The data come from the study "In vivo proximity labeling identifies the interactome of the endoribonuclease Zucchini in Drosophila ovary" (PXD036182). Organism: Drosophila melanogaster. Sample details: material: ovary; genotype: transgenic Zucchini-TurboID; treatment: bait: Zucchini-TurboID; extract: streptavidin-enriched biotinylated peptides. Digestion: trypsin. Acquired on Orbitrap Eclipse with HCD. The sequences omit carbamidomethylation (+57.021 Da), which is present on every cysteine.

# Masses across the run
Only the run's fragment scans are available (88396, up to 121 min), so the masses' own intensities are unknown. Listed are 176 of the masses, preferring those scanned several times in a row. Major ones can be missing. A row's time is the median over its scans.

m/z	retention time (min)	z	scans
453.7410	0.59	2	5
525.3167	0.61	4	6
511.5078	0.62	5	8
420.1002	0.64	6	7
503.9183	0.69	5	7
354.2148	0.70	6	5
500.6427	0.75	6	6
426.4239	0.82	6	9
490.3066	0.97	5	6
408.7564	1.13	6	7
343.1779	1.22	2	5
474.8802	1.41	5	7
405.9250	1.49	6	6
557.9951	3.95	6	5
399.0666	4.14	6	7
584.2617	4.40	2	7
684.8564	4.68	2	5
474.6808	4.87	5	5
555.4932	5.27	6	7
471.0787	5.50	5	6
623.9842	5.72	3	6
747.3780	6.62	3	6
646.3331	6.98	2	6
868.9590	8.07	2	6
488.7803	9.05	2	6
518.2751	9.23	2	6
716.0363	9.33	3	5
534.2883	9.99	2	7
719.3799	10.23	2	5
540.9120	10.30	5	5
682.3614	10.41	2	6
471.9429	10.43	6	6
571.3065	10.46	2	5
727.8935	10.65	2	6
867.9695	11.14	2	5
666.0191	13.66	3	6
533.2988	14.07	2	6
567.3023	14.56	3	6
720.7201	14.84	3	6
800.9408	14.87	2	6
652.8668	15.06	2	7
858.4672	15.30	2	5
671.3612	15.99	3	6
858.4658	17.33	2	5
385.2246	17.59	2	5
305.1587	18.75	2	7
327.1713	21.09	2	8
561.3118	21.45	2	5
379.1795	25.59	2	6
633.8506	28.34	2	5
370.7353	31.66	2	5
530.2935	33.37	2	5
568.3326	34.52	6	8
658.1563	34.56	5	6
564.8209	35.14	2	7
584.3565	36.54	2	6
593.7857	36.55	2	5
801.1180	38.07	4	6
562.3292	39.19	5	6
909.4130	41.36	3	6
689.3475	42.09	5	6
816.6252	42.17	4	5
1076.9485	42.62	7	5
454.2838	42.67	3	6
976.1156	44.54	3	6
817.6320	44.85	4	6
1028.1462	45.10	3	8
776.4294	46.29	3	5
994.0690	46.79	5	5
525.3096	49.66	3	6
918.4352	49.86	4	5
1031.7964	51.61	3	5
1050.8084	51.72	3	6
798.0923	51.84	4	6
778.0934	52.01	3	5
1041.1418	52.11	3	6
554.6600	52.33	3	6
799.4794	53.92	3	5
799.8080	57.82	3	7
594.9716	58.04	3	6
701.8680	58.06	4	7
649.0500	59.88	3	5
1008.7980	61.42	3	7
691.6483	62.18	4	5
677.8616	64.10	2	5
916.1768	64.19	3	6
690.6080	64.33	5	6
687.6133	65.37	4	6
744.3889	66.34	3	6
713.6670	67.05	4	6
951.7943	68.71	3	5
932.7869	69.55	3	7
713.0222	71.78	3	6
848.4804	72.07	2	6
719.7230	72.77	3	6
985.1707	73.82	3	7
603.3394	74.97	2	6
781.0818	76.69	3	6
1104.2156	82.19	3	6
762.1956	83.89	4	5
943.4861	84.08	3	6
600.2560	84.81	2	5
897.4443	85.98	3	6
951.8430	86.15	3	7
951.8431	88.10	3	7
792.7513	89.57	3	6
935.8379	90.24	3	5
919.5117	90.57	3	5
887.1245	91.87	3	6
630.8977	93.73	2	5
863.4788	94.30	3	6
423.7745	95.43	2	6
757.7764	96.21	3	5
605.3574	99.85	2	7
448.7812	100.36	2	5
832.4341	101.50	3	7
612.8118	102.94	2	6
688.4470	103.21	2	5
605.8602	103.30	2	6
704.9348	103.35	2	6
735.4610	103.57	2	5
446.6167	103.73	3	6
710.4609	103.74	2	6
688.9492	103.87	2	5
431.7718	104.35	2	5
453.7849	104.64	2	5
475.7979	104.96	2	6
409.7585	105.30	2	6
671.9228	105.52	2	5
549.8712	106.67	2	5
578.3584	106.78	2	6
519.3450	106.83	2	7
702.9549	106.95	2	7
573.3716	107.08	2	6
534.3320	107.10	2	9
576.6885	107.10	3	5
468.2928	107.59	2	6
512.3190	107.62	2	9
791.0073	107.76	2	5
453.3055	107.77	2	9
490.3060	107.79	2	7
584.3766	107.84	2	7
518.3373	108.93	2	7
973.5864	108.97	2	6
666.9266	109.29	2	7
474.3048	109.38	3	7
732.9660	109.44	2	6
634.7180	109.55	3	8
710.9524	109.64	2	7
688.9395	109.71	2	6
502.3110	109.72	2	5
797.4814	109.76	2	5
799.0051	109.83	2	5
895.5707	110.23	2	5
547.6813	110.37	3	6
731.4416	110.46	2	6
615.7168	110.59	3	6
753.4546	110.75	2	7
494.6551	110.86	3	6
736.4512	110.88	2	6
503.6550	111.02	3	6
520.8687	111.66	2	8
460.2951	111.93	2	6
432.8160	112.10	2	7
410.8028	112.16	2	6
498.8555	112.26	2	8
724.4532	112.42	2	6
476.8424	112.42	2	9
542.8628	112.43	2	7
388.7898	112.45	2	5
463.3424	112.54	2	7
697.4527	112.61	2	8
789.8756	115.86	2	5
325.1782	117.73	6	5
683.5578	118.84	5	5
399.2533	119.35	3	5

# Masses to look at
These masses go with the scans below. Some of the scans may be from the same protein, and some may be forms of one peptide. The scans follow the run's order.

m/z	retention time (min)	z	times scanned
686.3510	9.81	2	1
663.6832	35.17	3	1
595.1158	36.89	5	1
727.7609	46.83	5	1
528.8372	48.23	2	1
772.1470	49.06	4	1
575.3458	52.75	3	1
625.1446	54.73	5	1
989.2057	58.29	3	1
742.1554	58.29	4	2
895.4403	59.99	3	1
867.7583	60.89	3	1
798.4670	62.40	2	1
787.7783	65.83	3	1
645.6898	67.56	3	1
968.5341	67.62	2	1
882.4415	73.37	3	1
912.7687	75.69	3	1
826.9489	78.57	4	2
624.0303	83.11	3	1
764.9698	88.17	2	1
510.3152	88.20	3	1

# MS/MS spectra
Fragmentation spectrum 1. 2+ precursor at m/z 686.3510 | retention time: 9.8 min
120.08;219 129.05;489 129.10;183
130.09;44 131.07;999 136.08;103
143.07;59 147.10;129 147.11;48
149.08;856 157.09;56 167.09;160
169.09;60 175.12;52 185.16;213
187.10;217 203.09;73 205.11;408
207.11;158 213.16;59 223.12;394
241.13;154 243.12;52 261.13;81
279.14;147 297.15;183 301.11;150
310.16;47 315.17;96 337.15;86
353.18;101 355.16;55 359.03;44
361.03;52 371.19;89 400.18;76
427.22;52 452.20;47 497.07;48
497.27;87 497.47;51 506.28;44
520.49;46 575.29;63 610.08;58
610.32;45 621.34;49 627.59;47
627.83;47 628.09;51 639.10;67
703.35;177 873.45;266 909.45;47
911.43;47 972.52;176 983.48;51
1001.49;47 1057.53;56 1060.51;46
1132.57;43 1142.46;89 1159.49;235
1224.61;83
Fragment matches:
175.12	y1 +R
575.29	y5
703.35	y7 +GA
873.45	y9 +GI
972.52	y10 +V
301.11	b3 +DGQ
400.18	b4 +V
Top hit: DGQVVGIGAGQQSR (highly likely, 90%)
Source protein: Bifunctional purine biosynthesis protein ATIC (BEST:GH11240, Q9VC18)

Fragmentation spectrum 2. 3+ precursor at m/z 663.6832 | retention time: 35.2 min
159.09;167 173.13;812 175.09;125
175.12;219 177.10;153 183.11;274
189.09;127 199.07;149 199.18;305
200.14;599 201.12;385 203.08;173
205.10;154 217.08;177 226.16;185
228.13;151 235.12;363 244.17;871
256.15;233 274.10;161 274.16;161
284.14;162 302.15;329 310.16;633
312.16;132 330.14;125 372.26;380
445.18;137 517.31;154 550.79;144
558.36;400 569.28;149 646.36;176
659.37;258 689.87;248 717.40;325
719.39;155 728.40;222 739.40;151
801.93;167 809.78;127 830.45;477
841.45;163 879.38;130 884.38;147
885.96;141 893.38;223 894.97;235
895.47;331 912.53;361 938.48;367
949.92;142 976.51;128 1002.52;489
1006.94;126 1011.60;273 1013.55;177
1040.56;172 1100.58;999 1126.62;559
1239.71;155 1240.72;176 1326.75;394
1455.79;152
Fragment matches:
244.17	y2 +PK
372.26	y3 +K
558.36	y5 +SV
912.53	y6 +K[Biotin]
1011.60	y7 +V
1126.62	y8 +D
1239.71	y9 +L
1326.75	y10 +S
1455.79	y11 +E
728.40	y11^2+
801.93	y12^2+ +F
830.45	y13^2+ +G
894.97	y14^2+ +E
938.48	y15^2+ +S
201.12	b2 +LS
226.16	y2-H2O
719.39	y11-H2O^2+
885.96	y14-H2O^2+
183.11	b2-H2O
312.16	b3-H2O
173.13	a2
177.10	internal-GF-CO
189.09	internal-SE-CO
199.07	internal-SE-H2O
205.10	internal-GF
217.08	internal-SE
274.10	internal-SEG
569.28	internal-DVK[Biotin]
895.47	y14^2+ M+1
1240.72	y9 M+1
Top hit: LSEGFESLDVK[Biotin]SVKPK (highly likely, 90%)
Source protein: ADP-ribosylation factor GTPase-activating protein 1 (ArfGAP1, O18358)

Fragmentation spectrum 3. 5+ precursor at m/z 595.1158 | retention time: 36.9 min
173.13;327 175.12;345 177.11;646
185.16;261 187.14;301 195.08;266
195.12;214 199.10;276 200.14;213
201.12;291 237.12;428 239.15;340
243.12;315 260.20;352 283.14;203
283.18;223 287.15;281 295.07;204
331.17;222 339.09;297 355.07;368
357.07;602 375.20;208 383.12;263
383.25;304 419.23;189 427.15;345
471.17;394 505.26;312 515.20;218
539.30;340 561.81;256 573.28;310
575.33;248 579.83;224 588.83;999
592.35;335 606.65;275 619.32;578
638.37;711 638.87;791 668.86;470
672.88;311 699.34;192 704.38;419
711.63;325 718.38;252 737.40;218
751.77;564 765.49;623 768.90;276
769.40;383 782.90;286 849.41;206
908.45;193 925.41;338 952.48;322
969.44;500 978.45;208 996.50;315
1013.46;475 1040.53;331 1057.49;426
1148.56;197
Fragment matches:
260.20	y2 +LK
195.12	y3^2+ +E
561.81	y9^2+
619.32	y10^2+ +D
668.86	y11^2+ +V
704.38	y12^2+ +A
768.90	y13^2+ +E
539.30	b10^2+
588.83	b11^2+ +V
638.37	b12^2+ +V
718.38	b13^2+ +C
782.90	b14^2+ +E
579.83	b11-H2O^2+
638.87	b12^2+ M+1
769.40	y13^2+ M+1
Top hit: AAAKNHQRVTVVCEAVDYDRVLSELK (highly likely, 90%)
Source protein: Bifunctional purine biosynthesis protein ATIC (BEST:GH11240, Q9VC18)

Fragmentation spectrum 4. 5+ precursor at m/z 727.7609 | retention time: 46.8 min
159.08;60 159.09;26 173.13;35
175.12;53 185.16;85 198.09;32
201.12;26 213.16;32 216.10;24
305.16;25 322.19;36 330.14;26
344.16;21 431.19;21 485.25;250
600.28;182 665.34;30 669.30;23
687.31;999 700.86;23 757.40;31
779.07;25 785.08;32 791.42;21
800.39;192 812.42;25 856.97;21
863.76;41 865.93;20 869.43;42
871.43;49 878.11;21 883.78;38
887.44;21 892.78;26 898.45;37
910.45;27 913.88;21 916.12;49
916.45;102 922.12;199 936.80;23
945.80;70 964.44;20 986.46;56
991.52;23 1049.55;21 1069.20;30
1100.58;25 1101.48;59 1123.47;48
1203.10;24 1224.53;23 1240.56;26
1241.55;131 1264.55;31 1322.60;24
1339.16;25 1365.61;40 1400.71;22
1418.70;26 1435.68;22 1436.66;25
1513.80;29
Fragment matches:
175.12	y1 +R
322.19	y2 +F
485.25	y3 +Y
600.28	y4 +D
687.31	y5 +S
344.16	y5^2+
800.39	y6 +I
871.43	y7 +A
986.46	y8 +D
1101.48	y9 +D
1264.55	y10 +Y
1365.61	y11 +T
159.08	b2 +AS
216.10	b3 +G
330.14	b4 +N
431.19	b5 +T
665.34	b13^2+
1400.71	b14 +A
700.86	b14^2+
1513.80	b15 +L
757.40	b15^2+
856.97	b17^2+ +KA
1049.55	b20^2+ +FTH
883.78	b25^3+
922.12	b26^3+ +D
945.80	b27^3+ +A
305.16	y2-NH3
669.30	y5-H2O
198.09	b3-H2O
173.13	internal-TV-CO
201.12	internal-TV
Top hit: ASGNTTVETRQALALKAFTHTATYDDAISDYFR (almost certain, 99%)
Source protein: Bifunctional purine biosynthesis protein ATIC (BEST:GH11240, Q9VC18)

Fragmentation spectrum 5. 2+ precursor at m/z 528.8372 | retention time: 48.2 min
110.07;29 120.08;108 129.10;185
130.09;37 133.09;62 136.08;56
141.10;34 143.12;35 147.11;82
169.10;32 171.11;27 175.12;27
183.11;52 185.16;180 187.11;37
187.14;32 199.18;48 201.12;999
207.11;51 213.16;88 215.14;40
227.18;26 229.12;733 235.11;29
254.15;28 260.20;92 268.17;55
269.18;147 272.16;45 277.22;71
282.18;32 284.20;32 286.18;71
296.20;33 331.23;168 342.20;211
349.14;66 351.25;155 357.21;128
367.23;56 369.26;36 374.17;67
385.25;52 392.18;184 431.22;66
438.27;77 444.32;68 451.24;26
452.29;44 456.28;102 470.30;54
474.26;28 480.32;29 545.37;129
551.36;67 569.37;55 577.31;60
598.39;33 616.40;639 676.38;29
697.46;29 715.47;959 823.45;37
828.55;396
Fragment matches:
147.11	y1 +K
260.20	y2 +L
331.23	y3 +A
444.32	y4 +I
545.37	y5 +T
616.40	y6 +A
715.47	y7 +V
828.55	y8 +I
229.12	b2 +DL
342.20	b3 +I
129.10	y1-H2O
130.09	y1-NH3
598.39	y6-H2O
697.46	y7-H2O
201.12	a2
143.12	internal-VA-CO
171.11	internal-VA
185.16	internal-IV-CO
187.14	internal-TI-CO
199.18	internal-LI-CO
213.16	internal-IV
215.14	internal-TI
227.18	internal-LI
254.15	internal-VAT-H2O
268.17	internal-ATI-H2O
272.16	internal-VAT
284.20	internal-IVA
286.18	internal-ATI
357.21	internal-ATIA
385.25	internal-IVAT
Top hit: DLIVATIALK (almost certain, 99%)
Source protein: Bifunctional purine biosynthesis protein ATIC (BEST:GH11240, Q9VC18)

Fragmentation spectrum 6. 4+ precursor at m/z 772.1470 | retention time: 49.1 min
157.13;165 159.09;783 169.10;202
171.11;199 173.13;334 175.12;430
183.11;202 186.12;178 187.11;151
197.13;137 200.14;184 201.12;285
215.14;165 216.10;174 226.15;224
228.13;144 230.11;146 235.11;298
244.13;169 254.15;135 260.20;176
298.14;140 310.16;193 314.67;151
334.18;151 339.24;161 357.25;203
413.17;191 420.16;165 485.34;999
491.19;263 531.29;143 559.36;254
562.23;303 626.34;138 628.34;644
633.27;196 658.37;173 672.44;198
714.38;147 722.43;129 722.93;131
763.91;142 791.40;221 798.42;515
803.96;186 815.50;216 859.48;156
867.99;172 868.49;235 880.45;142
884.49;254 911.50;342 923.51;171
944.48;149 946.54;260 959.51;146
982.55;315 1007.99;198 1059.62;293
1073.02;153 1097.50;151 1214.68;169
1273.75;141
Fragment matches:
260.20	y2 +IK
485.34	y4 +PK
815.50	y7 +SKD
946.54	y8 +M
1059.62	y9 +L
1273.75	y11 +TI
722.43	y13^2+ +GL
803.96	y14^2+ +Y
867.99	y15^2+ +Q
982.55	y17^2+ +TQ
171.11	b2 +GI
334.18	b3 +Y
859.48	y15-NH3^2+
923.51	y16-NH3^2+
298.14	internal-PAE
339.24	internal-PKI
413.17	internal-PAED
722.93	y13^2+ M+1
868.49	y15^2+ M+1
Top hit: GIYPAEDFNNTQQYGLTILMSKDPKIK selected as M+1 (about even, 60%); alternatively GIYPAEDFNN[Deamidated]TQQYGLTILMSKDPKIK (less likely, 15%); alternatively GIYPAEDFN[Deamidated]NTQQYGLTILMSKDPKIK (less likely, 15%)
A deamidated peptide is hard to tell from a heavier isotope of the unmodified one.
Source protein: Mitotic spindle assembly checkpoint protein MAD2A (mad2, Q9VRQ2)

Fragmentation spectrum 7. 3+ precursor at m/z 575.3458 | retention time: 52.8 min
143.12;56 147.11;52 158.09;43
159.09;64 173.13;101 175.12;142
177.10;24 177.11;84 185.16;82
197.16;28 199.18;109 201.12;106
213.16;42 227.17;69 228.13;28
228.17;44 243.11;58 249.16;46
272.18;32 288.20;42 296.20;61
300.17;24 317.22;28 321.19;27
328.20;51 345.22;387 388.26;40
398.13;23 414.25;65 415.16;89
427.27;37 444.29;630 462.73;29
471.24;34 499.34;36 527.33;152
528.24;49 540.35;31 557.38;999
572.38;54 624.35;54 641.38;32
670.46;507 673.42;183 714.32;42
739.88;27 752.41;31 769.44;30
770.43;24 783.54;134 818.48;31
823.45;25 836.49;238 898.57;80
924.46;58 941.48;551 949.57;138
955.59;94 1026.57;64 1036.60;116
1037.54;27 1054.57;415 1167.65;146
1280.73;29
Fragment matches:
175.12	y1 +R
288.20	y2 +L
345.22	y3 +G
444.29	y4 +V
557.38	y5 +L
670.46	y6 +I
783.54	y7 +I
898.57	y8 +D
955.59	y9 +G
228.17	b2 +KV
414.25	b3 +W
527.33	b4 +I
641.38	b5 +N
321.19	b5^2+
769.44	b6 +Q
941.48	b8 +GD
471.24	b8^2+
1054.57	b9 +I
1167.65	b10 +I
1280.73	b11 +L
158.09	y1-NH3
328.20	y3-NH3
427.27	y4-NH3
540.35	y5-NH3
624.35	b5-NH3
752.41	b6-NH3
924.46	b8-NH3
462.73	b8-NH3^2+
1037.54	b9-NH3
499.34	a4
1026.57	a9
185.16	internal-LV-CO
199.18	internal-II-CO
213.16	internal-LV
227.17	internal-II
228.13	internal-IN
243.11	internal-NQ
272.18	internal-WI-CO
300.17	internal-WI
415.16	internal-NQGD
159.09	imm(W)
Top hit: KVWINQGDIILVGLR (almost certain, 99%)
Source protein: Eukaryotic translation initiation factor 4C (eIF1A, Q9VEA1)

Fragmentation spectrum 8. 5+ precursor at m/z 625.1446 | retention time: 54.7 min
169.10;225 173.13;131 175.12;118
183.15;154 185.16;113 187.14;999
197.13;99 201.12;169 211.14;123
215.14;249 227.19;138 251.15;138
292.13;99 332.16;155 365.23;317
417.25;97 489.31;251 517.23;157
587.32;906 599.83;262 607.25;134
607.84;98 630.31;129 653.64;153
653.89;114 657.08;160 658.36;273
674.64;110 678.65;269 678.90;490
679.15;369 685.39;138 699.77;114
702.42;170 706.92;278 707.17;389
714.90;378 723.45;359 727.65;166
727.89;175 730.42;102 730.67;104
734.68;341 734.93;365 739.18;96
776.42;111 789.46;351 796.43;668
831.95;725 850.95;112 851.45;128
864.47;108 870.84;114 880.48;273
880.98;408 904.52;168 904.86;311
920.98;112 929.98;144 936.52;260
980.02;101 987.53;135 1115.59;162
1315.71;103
Fragment matches:
175.12	y1 +R
489.31	y4 +VSK
702.42	y6 +NV
789.46	y7 +S
936.52	y8 +F
215.14	b2 +TI
987.53	y18-NH3^2+
1115.59	y20-NH3^2+
197.13	b2-H2O
187.14	a2
Top hit: TIFGLTLEQKRNDAVIDASLFSNVVSKR (about even, 60%)
Source protein: Bifunctional purine biosynthesis protein ATIC (BEST:GH11240, Q9VC18), if the peptide is right

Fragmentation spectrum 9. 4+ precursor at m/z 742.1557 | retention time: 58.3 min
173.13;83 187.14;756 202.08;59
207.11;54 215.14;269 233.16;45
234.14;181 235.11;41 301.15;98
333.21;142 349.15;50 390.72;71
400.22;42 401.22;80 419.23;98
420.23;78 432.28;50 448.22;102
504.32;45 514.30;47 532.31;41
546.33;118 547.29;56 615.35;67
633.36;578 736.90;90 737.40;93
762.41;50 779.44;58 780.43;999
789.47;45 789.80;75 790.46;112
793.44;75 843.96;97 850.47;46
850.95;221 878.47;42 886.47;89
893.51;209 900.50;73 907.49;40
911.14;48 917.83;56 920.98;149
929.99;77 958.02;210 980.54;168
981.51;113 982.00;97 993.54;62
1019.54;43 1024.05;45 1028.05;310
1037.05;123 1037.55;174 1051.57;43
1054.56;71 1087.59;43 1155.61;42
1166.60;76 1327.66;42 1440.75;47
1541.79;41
Fragment matches:
234.14	y2 +SK
333.21	y3 +V
432.28	y4 +V
546.33	y5 +N
780.43	y7 +FS
390.72	y7^2+
893.51	y8 +L
980.54	y9 +S
1051.57	y10 +A
1166.60	y11 +D
917.83	y25^3+
215.14	b2 +TI
419.23	b4 +FG
532.31	b5 +L
633.36	b6 +T
843.96	b15^2+
900.50	b16^2+ +I
958.02	b17^2+ +D
993.54	b18^2+ +A
1037.05	b19^2+ +S
878.47	b24^3+
762.41	y7-H2O
1037.55	y19-NH3^2+
401.22	b4-H2O
514.30	b5-H2O
615.35	b6-H2O
1028.05	b19-H2O^2+
187.14	a2
504.32	a5
202.08	internal-SN
207.11	internal-FS-CO
235.11	internal-FS
301.15	internal-SNV
349.15	internal-FSN
400.22	internal-SNVV
448.22	internal-FSNV
Top hit: TIFGLTLEQKRNDAVIDASLFSNVVSK (almost certain, 99%)
Source protein: Bifunctional purine biosynthesis protein ATIC (BEST:GH11240, Q9VC18)

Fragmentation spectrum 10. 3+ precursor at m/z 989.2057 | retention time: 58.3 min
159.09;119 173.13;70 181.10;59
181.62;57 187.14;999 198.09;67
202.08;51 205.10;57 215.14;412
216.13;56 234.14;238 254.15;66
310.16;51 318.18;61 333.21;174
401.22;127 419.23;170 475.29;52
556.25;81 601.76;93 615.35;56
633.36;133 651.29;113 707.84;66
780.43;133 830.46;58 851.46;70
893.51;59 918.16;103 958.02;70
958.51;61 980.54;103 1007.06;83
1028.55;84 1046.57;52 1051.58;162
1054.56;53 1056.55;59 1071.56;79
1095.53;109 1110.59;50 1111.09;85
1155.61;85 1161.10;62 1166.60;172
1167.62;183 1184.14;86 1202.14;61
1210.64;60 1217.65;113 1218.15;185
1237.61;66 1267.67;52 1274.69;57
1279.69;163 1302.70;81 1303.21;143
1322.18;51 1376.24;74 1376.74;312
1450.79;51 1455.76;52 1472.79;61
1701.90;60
Same neutral mass as scan 9, in a different charge state and at about the same time. Recurring here: scan 9's b17^2+, y2, y3, y7, y8, y9, y10 and y11.
Fragment matches:
234.14	y2 +SK
333.21	y3 +V
780.43	y7
893.51	y8 +L
980.54	y9 +S
1051.58	y10 +A
1166.60	y11 +D
1279.69	y12 +I
1110.59	y20^2+
1217.65	y22^2+ +TL
1302.70	y24^2+ +GL
1376.24	y25^2+ +F
215.14	b2 +TI
419.23	b4 +FG
633.36	b6 +LT
958.02	b17^2+
1210.64	b22^2+
1267.67	b23^2+ +N
216.13	y2-H2O
401.22	b4-H2O
615.35	b6-H2O
1028.55	b19-NH3^2+
1202.14	b22-NH3^2+
187.14	a2
202.08	internal-SN
205.10	internal-FG
318.18	internal-IFG
1111.09	y20^2+ M+1
1218.15	y22^2+ M+1
1303.21	y24^2+ M+1
Top hit: TIFGLTLEQKRNDAVIDASLFSNVVSK (almost certain, 99%)
Source protein: Bifunctional purine biosynthesis protein ATIC (BEST:GH11240, Q9VC18)

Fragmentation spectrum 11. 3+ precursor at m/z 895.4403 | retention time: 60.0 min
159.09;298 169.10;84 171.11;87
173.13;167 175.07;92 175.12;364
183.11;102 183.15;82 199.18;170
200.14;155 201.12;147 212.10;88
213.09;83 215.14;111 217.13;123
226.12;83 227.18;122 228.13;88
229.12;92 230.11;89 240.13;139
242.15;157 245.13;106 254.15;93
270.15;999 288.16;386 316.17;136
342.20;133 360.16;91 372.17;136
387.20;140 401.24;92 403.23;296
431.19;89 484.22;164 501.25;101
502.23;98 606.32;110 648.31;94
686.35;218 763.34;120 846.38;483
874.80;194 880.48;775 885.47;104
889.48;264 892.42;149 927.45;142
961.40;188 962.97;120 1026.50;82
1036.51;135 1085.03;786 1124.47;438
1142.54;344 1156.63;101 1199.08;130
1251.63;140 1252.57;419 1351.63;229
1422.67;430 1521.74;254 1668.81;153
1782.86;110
Fragment matches:
175.12	y1 +R
403.23	y3 +LD
686.35	y6 +PAD
846.38	y7 +C
961.40	y8 +D
1124.47	y9 +Y
1252.57	y10 +K
1351.63	y11 +V
1422.67	y12 +A
1521.74	y13 +V
1668.81	y14 +F
1782.86	y15 +N
927.45	y16^2+ +A
962.97	y17^2+ +A
1036.51	y18^2+ +F
1085.03	y19^2+ +P
1142.54	y20^2+ +D
1199.08	y21^2+ +I
175.07	b2 +SS
288.16	b3 +L
401.24	b4 +I
270.15	b3-H2O
169.10	internal-PA
171.11	internal-VA
173.13	internal-SL-CO
183.11	internal-SL-H2O
199.18	internal-LI-CO
201.12	internal-SL
213.09	internal-DP
217.13	internal-PF-CO
227.18	internal-LI
229.12	internal-ID
245.13	internal-PF
316.17	internal-PFA
342.20	internal-LID
360.16	internal-DPF
387.20	internal-PFAA
431.19	internal-DPFA
501.25	internal-PFAAN
648.31	internal-PFAANF
Top hit: SSLIDPFAANFVAVKYDCPADLDR (almost certain, 99%)
Source protein: Multiple inositol polyphosphate phosphatase 1 (Mipp1, Q9VV72)

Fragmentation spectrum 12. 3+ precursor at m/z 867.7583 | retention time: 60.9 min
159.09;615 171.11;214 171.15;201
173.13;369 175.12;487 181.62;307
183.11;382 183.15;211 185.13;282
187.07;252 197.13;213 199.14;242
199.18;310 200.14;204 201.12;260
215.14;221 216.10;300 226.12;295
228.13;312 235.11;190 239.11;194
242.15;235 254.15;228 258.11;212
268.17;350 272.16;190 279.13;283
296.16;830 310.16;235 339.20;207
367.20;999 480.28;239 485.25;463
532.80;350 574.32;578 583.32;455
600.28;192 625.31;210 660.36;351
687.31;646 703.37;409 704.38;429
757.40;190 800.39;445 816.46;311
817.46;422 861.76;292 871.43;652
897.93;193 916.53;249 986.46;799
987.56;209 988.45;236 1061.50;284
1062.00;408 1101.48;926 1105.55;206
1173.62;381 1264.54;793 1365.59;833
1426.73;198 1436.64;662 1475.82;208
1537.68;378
Relative to scan 4, this peptide measures about 1033.52 Da lighter. Recurring here: that scan's y4, y5, y6, y7, y8, y9, y10 and y11. Shifted by that mass, divided by the ion's charge: scan 4's b14 to 367.20 (b4 here), b15 to 480.28 (b5 here), b20^2+ to 532.80 (b10^2+ here).
Fragment matches:
175.12	y1 +R
485.25	y3 +YF
600.28	y4 +D
687.31	y5 +S
800.39	y6 +I
871.43	y7 +A
986.46	y8 +D
1101.48	y9 +D
1264.54	y10 +Y
1365.59	y11 +T
1436.64	y12 +A
1537.68	y13 +T
1061.50	y18^2+
296.16	b3 +[Gln->pyro-Glu]-QAL
367.20	b4 +A
480.28	b5 +L
532.80	b10^2+
583.32	b11^2+ +T
988.45	y17-H2O^2+
279.13	b3-NH3
574.32	b11-H2O^2+
660.36	b13-H2O^2+
268.17	a3
339.20	a4
861.76	precursor-H2O^3+
173.13	internal-IS-CO
183.11	internal-IS-H2O
185.13	internal-AL
187.07	internal-DA
200.14	internal-KA
201.12	internal-IS
239.11	internal-TH
254.15	internal-AIS-H2O
272.16	internal-AIS
1062.00	y18^2+ M+1
Top hit: [Gln->pyro-Glu]-QALALKAFTHTATYDDAISDYFR (almost certain, 99%)
Source protein: Bifunctional purine biosynthesis protein ATIC (BEST:GH11240, Q9VC18)

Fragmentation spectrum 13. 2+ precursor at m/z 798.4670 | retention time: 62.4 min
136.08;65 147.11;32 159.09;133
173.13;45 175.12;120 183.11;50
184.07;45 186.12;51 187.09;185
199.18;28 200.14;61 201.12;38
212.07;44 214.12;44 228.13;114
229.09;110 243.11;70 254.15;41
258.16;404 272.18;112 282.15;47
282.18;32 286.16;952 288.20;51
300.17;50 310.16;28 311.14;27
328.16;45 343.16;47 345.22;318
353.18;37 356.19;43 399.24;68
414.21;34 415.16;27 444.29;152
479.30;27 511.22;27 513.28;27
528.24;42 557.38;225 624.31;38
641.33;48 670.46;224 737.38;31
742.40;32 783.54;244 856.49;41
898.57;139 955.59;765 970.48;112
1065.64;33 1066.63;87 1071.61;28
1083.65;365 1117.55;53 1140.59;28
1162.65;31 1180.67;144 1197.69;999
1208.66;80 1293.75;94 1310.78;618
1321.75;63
Relative to scan 7, this peptide measures about 128.10 Da lighter. Recurring here: that scan's y2, y3, y4, y5, y6, y7, y8 and y9. Shifted by that mass: scan 7's b3 to 286.16 (b2 here), b4 to 399.24 (b3 here), b5 to 513.28 (b4 here), b6 to 641.33 (b5 here).
Fragment matches:
175.12	y1 +R
288.20	y2 +L
345.22	y3 +G
444.29	y4 +V
557.38	y5 +L
670.46	y6 +I
783.54	y7 +I
898.57	y8 +D
955.59	y9 +G
1083.65	y10 +Q
1197.69	y11 +N
1310.78	y12 +I
286.16	b2 +VW
399.24	b3 +I
513.28	b4 +N
641.33	b5 +Q
1065.64	y10-H2O
1066.63	y10-NH3
1180.67	y11-NH3
1293.75	y12-NH3
258.16	a2
200.14	internal-IN-CO
228.13	internal-IN
243.11	internal-NQ
272.18	internal-WI-CO
300.17	internal-WI
356.19	internal-INQ
414.21	internal-WIN
415.16	internal-NQGD
159.09	imm(W)
Top hit: VWINQGDIILVGLR (almost certain, 99%)
Source protein: Eukaryotic translation initiation factor 4C (eIF1A, Q9VEA1)

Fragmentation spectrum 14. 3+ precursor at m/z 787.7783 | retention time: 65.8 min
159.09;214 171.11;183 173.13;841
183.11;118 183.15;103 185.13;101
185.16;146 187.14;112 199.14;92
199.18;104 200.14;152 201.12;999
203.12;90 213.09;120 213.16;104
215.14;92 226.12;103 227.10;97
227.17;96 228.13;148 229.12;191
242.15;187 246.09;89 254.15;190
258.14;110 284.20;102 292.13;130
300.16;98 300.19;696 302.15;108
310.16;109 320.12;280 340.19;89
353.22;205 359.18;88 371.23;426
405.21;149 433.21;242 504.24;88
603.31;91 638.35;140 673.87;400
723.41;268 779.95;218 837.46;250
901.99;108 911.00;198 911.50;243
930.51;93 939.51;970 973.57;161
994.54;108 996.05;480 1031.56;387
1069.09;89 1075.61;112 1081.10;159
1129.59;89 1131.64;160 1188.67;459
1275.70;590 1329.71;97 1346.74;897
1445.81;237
Fragment matches:
1131.64	y12
1188.67	y13 +G
1275.70	y14 +S
638.35	y14^2+
1346.74	y15 +A
673.87	y15^2+
1445.81	y16 +V
723.41	y16^2+
779.95	y17^2+ +L
837.46	y18^2+ +D
911.00	y19^2+ +F
939.51	y20^2+ +G
996.05	y21^2+ +L
1031.56	y22^2+ +A
1081.10	y23^2+ +V
201.12	b2 +SL
300.19	b3 +V
371.23	b4 +A
1329.71	y15-NH3
901.99	y19-H2O^2+
183.11	b2-H2O
353.22	b4-H2O
173.13	a2
171.11	internal-VA
185.13	internal-AL
185.16	internal-LV-CO
213.16	internal-LV
229.12	internal-DL
242.15	internal-ALG
258.14	internal-VAS
284.20	internal-LVA
320.12	internal-GFD
433.21	internal-LGFD
911.50	y19^2+ M+1
Top hit: SLVALGFDLVASGGTATSLRGAGLK (almost certain, 99%)
Source protein: Bifunctional purine biosynthesis protein ATIC (BEST:GH11240, Q9VC18)

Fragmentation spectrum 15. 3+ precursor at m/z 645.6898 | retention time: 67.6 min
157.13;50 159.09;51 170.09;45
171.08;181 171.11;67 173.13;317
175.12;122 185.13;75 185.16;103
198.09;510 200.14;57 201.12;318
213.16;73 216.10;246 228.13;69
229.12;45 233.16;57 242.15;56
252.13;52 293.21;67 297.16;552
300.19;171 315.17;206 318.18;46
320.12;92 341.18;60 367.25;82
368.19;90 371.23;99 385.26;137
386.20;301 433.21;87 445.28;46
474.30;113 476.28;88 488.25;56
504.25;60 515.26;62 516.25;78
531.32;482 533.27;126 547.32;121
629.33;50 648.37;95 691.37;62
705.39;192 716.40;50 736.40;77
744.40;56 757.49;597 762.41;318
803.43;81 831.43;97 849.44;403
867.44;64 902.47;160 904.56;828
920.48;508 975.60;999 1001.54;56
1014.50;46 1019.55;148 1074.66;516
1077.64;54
Compared with scan 14, this peptide measures about 426.27 Da lighter. Recurring here: that scan's b2, b3 and b4. Shifted by that mass: scan 14's y12 to 705.39 (y7 here), y13 to 762.41 (y8 here), y14 to 849.44 (y9 here), y15 to 920.48 (y10 here), y16 to 1019.55 (y11 here).
Fragment matches:
175.12	y1 +R
476.28	y4 +TSL
547.32	y5 +A
648.37	y6 +T
705.39	y7 +G
762.41	y8 +G
849.44	y9 +S
920.48	y10 +A
1019.55	y11 +V
201.12	b2 +SL
300.19	b3 +V
371.23	b4 +A
803.43	b8
744.40	y8-H2O
831.43	y9-H2O
902.47	y10-H2O
1001.54	y11-H2O
173.13	a2
198.09	internal-ASG-H2O
216.10	internal-ASG
242.15	internal-ALG
315.17	internal-VASG
318.18	internal-LGF
320.12	internal-GFD
433.21	internal-LGFD
Top hit: SLVALGFDLVASGGTATSLR (almost certain, 99%)
Source protein: Bifunctional purine biosynthesis protein ATIC (BEST:GH11240, Q9VC18)

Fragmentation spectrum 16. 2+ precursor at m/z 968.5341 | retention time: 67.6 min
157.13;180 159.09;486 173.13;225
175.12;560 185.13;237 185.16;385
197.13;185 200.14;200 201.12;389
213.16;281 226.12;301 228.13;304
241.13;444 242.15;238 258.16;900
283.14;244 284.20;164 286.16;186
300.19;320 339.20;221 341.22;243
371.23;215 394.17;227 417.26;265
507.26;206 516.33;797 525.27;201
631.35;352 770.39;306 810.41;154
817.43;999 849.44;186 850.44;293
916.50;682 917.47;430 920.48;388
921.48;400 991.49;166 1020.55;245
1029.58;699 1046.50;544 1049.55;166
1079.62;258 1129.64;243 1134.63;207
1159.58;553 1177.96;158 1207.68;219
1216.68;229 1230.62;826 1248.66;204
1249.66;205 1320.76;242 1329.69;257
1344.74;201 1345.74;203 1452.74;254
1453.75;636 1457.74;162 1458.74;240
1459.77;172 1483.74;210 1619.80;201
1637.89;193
Fragment matches:
175.12	y1 +R
849.44	y9
920.48	y10 +A
201.12	b2 +SL
300.19	b3 +V
371.23	b4 +A
1459.77	b16
1230.62	y13-NH3
173.13	a2
242.15	internal-ALG
284.20	internal-LVA
341.22	internal-VALG
850.44	y9 M+1
921.48	y10 M+1
Top hit: SLVALGFDLVASGGTATSLR selected as M+1 (highly likely, 85%)
Source protein: Bifunctional purine biosynthesis protein ATIC (BEST:GH11240, Q9VC18)

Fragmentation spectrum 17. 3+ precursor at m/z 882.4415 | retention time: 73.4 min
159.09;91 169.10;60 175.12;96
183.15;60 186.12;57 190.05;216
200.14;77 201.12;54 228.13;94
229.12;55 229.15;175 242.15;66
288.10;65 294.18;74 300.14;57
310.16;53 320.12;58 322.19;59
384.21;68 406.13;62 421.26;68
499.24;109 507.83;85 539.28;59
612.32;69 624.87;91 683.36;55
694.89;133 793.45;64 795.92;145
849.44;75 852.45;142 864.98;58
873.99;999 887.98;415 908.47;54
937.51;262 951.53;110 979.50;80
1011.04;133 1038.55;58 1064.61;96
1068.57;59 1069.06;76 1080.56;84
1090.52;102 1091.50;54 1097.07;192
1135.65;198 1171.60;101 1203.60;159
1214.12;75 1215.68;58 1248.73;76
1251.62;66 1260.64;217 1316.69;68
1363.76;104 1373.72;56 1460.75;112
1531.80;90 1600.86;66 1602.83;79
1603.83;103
Fragment matches:
175.12	y1 +R
507.83	y9^2+
694.89	y12^2+ +VCD
795.92	y14^2+ +SD
852.45	y15^2+ +L
887.98	y16^2+ +A
937.51	y17^2+ +V
1011.04	y18^2+ +F
1068.57	y19^2+ +D
1097.07	y20^2+ +G
1214.12	y22^2+ +SF
288.10	b3-H2O
320.12	internal-FGD
Top hit: MSSFGDFVALSDVCDVVTARIISR (highly likely, 90%)
Source protein: Bifunctional purine biosynthesis protein ATIC (BEST:GH11240, Q9VC18)

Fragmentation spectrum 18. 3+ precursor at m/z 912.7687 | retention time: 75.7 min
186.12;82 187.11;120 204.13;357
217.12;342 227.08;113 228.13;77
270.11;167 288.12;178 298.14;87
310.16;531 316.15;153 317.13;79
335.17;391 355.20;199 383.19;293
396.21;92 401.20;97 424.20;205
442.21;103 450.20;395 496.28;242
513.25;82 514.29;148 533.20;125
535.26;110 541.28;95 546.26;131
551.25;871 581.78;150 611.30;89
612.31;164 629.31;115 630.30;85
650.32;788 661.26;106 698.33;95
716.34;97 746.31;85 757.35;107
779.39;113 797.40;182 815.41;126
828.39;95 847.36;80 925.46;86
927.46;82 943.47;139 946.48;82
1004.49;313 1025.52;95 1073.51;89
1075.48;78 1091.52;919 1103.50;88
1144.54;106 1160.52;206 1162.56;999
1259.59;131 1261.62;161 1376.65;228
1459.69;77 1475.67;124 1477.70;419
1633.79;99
Fragment matches:
204.13	y2 +GK
335.17	y3 +M
450.20	y4 +D
551.25	y5 +T
650.32	y6 +V
1004.49	y7 +K[Biotin]
1091.52	y8 +S
546.26	y8^2+
1162.56	y9 +A
581.78	y9^2+
1261.62	y10 +V
1376.65	y11 +D
1477.70	y12 +T
1633.79	y14 +GV
288.12	b3 +EGT
401.20	b4 +L
514.29	b5 +L
629.31	b6 +D
716.34	b7 +S
815.41	b8 +V
943.47	b9 +Q
1103.50	b10 +C
1160.52	b11 +G
1259.59	b12 +V
1475.67	b14 +TD
186.12	y2-H2O
187.11	y2-NH3
1073.51	y8-H2O
1459.69	y12-H2O
270.11	b3-H2O
383.19	b4-H2O
496.28	b5-H2O
611.30	b6-H2O
698.33	b7-H2O
797.40	b8-H2O
925.46	b9-H2O
228.13	internal-VQ
298.14	internal-LDS-H2O
316.15	internal-LDS
317.13	internal-CGV
424.20	internal-SK[Biotin]-H2O
442.21	internal-SK[Biotin]
513.25	internal-ASK[Biotin]
541.28	internal-SK[Biotin]V
612.31	internal-VASK[Biotin]
Top hit: EGTLLDSVQCGVTDVASK[Biotin]VTDMGK (highly likely, 90%)
Source protein: ADP-ribosylation factor GTPase-activating protein 1 (ArfGAP1, O18358)

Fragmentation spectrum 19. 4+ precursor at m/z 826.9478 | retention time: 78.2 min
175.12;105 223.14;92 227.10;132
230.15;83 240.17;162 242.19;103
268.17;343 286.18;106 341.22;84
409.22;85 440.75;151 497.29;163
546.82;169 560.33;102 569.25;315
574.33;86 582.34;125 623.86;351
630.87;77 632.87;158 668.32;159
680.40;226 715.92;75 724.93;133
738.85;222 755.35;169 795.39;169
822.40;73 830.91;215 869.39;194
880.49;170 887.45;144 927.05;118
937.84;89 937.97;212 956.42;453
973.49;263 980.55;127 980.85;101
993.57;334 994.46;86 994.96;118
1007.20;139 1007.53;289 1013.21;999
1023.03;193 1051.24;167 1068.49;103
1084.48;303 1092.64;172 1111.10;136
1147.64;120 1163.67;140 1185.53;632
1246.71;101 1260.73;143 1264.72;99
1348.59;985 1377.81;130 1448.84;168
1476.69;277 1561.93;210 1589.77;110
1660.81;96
Fragment matches:
175.12	y1 +R
409.22	y3 +YA
569.25	y4 +C
668.32	y5 +V
755.35	y6 +S
869.39	y7 +N
956.42	y8 +S
1084.48	y9 +Q
1185.53	y10 +T
1348.59	y11 +Y
1476.69	y12 +K
738.85	y12^2+
1589.77	y13 +L
795.39	y13^2+
1660.81	y14 +A
830.91	y14^2+
887.45	y15^2+ +I
937.97	y16^2+ +T
973.49	y17^2+ +A
1023.03	y18^2+ +V
937.84	y25^3+
980.85	y26^3+ +E
1013.21	y27^3+ +P
268.17	b3 +GPL
1147.64	b11
574.33	b11^2+
1260.73	b12 +I
630.87	b12^2+
680.40	b13^2+ +V
715.92	b14^2+ +A
822.40	y14-NH3^2+
240.17	a3
227.10	internal-PE
242.19	internal-LK
286.18	internal-ATI
Top hit: GPLPEVAVRDLIVATIALKYTQSNSVCYAR (almost certain, 99%)
Source protein: Bifunctional purine biosynthesis protein ATIC (BEST:GH11240, Q9VC18)

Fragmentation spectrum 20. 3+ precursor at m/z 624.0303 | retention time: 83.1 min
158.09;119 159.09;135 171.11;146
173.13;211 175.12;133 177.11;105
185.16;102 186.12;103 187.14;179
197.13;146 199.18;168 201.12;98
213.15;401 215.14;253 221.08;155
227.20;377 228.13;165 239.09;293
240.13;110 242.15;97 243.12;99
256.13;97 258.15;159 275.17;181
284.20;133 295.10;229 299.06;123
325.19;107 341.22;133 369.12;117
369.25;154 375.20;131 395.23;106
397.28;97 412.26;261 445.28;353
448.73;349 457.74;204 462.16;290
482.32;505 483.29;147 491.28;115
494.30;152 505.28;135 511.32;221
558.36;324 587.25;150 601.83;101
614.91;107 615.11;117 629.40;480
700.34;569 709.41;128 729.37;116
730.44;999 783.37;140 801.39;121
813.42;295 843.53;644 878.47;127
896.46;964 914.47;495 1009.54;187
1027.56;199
Fragment matches:
275.17	y2 +QK
445.28	y4 +GI
558.36	y5 +L
629.40	y6 +A
730.44	y7 +T
843.53	y8 +L
587.25	b6
700.34	b7 +L
813.42	b8 +L
914.47	b9 +T
457.74	b9^2+
1027.56	b10 +L
258.15	y2-NH3
896.46	b9-H2O
448.73	b9-H2O^2+
1009.54	b10-H2O
505.28	b10-H2O^2+
171.11	internal-GL
187.14	internal-LT-CO
197.13	internal-LT-H2O
215.14	internal-LT
242.15	internal-IQ
284.20	internal-GLL
412.26	internal-LGIQ
Top hit: FGHSTGLLTLLTALGIQK (almost certain, 99%)
Source protein: Multiple inositol polyphosphate phosphatase 1 (Mipp1, Q9VV72)

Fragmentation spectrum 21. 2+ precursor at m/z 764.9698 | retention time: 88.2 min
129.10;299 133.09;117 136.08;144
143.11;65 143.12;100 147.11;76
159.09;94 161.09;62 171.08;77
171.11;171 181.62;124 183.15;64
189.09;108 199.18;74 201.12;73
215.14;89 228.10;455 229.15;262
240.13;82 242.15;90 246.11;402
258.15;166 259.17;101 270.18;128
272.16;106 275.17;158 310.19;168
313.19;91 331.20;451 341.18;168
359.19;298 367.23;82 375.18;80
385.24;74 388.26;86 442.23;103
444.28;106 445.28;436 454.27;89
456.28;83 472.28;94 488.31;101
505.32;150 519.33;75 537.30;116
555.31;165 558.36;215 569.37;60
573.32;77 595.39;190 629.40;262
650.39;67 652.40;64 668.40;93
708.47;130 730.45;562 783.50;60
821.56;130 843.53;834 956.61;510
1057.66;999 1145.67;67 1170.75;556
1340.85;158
Compared with scan 20, this peptide measures about 341.14 Da lighter. The peaks in common include that scan's y2, y4, y5, y6, y7 and y8. Shifted by that mass: scan 20's b6 to 246.11 (b3 here), b7 to 359.19 (b4 here), b8 to 472.28 (b5 here), b9 to 573.32 (b6 here).
Fragment matches:
147.11	y1 +K
275.17	y2 +Q
388.26	y3 +I
445.28	y4 +G
558.36	y5 +L
629.40	y6 +A
730.45	y7 +T
843.53	y8 +L
956.61	y9 +L
1057.66	y10 +T
1170.75	y11 +L
1340.85	y13 +GL
189.09	b2 +ST
246.11	b3 +G
359.19	b4 +L
472.28	b5 +L
573.32	b6 +T
129.10	y1-H2O
258.15	y2-NH3
171.08	b2-H2O
228.10	b3-H2O
341.18	b4-H2O
454.27	b5-H2O
555.31	b6-H2O
668.40	b7-H2O
161.09	a2
331.20	a4
444.28	a5
143.12	internal-GL-CO
171.11	internal-GL
215.14	internal-LT
242.15	internal-IQ
272.16	internal-TGL
385.24	internal-TGLL
Top hit: STGLLTLLTALGIQK (almost certain, 99%)
Source protein: Multiple inositol polyphosphate phosphatase 1 (Mipp1, Q9VV72)

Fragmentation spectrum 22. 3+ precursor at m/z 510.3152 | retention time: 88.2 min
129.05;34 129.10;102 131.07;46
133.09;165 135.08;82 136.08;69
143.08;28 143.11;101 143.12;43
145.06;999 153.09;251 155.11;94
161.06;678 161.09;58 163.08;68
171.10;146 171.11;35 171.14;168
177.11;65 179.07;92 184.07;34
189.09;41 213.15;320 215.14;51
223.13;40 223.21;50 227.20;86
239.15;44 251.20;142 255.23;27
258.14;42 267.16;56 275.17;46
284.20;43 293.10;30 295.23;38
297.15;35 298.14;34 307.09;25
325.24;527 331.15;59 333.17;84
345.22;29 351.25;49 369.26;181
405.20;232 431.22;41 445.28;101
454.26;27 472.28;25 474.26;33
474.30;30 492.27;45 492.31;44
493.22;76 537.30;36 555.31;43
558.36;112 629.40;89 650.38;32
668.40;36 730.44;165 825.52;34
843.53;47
Same neutral mass as scan 21, in a different charge state and at about the same time. The peaks in common include scan 21's b2, b5, y2, y4, y5, y6, y7 and y8.
Fragment matches:
275.17	y2 +QK
445.28	y4 +GI
558.36	y5 +L
629.40	y6 +A
730.44	y7 +T
843.53	y8 +L
189.09	b2 +ST
472.28	b5 +GLL
129.10	y1-H2O
258.14	y2-NH3
825.52	y8-H2O
454.26	b5-H2O
555.31	b6-H2O
668.40	b7-H2O
161.09	a2
Top hit: STGLLTLLTALGIQK (highly likely, 90%)
Source protein: Multiple inositol polyphosphate phosphatase 1 (Mipp1, Q9VV72)

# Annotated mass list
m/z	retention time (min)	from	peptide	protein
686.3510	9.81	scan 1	DGQVVGIGAGQQSR	Bifunctional purine biosynthesis protein ATIC (Q9VC18)
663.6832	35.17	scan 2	LSEGFESLDVK[Biotin]SVKPK	ArfGAP1
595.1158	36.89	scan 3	AAAKNHQRVTVVCEAVDYDRVLSELK	Bifunctional purine biosynthesis protein ATIC (Q9VC18)
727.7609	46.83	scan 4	ASGNTTVETRQALALKAFTHTATYDDAISDYFR	Bifunctional purine biosynthesis protein ATIC (Q9VC18)
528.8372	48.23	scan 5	DLIVATIALK	Bifunctional purine biosynthesis protein ATIC (Q9VC18)
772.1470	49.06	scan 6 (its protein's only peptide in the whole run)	GIYPAEDFNNTQQYGLTILMSKDPKIK selected as M+1 (uncertain)	mad2 (rests on one peptide)
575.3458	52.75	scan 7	KVWINQGDIILVGLR	eIF1A
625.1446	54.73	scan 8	TIFGLTLEQKRNDAVIDASLFSNVVSKR (uncertain)	Bifunctional purine biosynthesis protein ATIC (Q9VC18), if the peptide is right
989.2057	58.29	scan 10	TIFGLTLEQKRNDAVIDASLFSNVVSK	Bifunctional purine biosynthesis protein ATIC (Q9VC18)
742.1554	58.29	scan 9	TIFGLTLEQKRNDAVIDASLFSNVVSK	Bifunctional purine biosynthesis protein ATIC (Q9VC18)
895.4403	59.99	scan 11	SSLIDPFAANFVAVKYDCPADLDR	Mipp1
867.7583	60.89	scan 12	[Gln->pyro-Glu]-QALALKAFTHTATYDDAISDYFR	Bifunctional purine biosynthesis protein ATIC (Q9VC18)
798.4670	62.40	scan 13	VWINQGDIILVGLR	eIF1A
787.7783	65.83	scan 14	SLVALGFDLVASGGTATSLRGAGLK	Bifunctional purine biosynthesis protein ATIC (Q9VC18)
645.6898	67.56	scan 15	SLVALGFDLVASGGTATSLR	Bifunctional purine biosynthesis protein ATIC (Q9VC18)
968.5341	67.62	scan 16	SLVALGFDLVASGGTATSLR selected as M+1	Bifunctional purine biosynthesis protein ATIC (Q9VC18)
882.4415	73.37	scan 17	MSSFGDFVALSDVCDVVTARIISR	Bifunctional purine biosynthesis protein ATIC (Q9VC18)
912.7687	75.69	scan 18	EGTLLDSVQCGVTDVASK[Biotin]VTDMGK	ArfGAP1
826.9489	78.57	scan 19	GPLPEVAVRDLIVATIALKYTQSNSVCYAR	Bifunctional purine biosynthesis protein ATIC (Q9VC18)
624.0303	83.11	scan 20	FGHSTGLLTLLTALGIQK	Mipp1
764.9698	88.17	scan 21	STGLLTLLTALGIQK	Mipp1
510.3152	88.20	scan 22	STGLLTLLTALGIQK	Mipp1

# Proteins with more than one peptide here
- Scans 1, 3, 4, 5, 9, 10, 12, 14, 15, 16, 17 and 19: 10 peptides of Bifunctional purine biosynthesis protein ATIC (BEST:GH11240, Q9VC18). These scans cover residues 23-47, 134-192, 310-333, 378-404 and 406-449 of its 590 residues. Scan 8 may belong here too.
- Scans 2 and 18: 2 peptides of ADP-ribosylation factor GTPase-activating protein 1 (ArfGAP1, O18358). These scans cover residues 274-297 and 431-446 of its 468 residues.
- Scans 7 and 13: 2 peptides of Eukaryotic translation initiation factor 4C (eIF1A, Q9VEA1). These scans cover residues 68-82 of its 148 residues.
- Scans 11, 20, 21 and 22: 3 peptides of Multiple inositol polyphosphate phosphatase 1 (Mipp1, Q9VV72). These scans cover residues 334-351 and 371-394 of its 467 residues.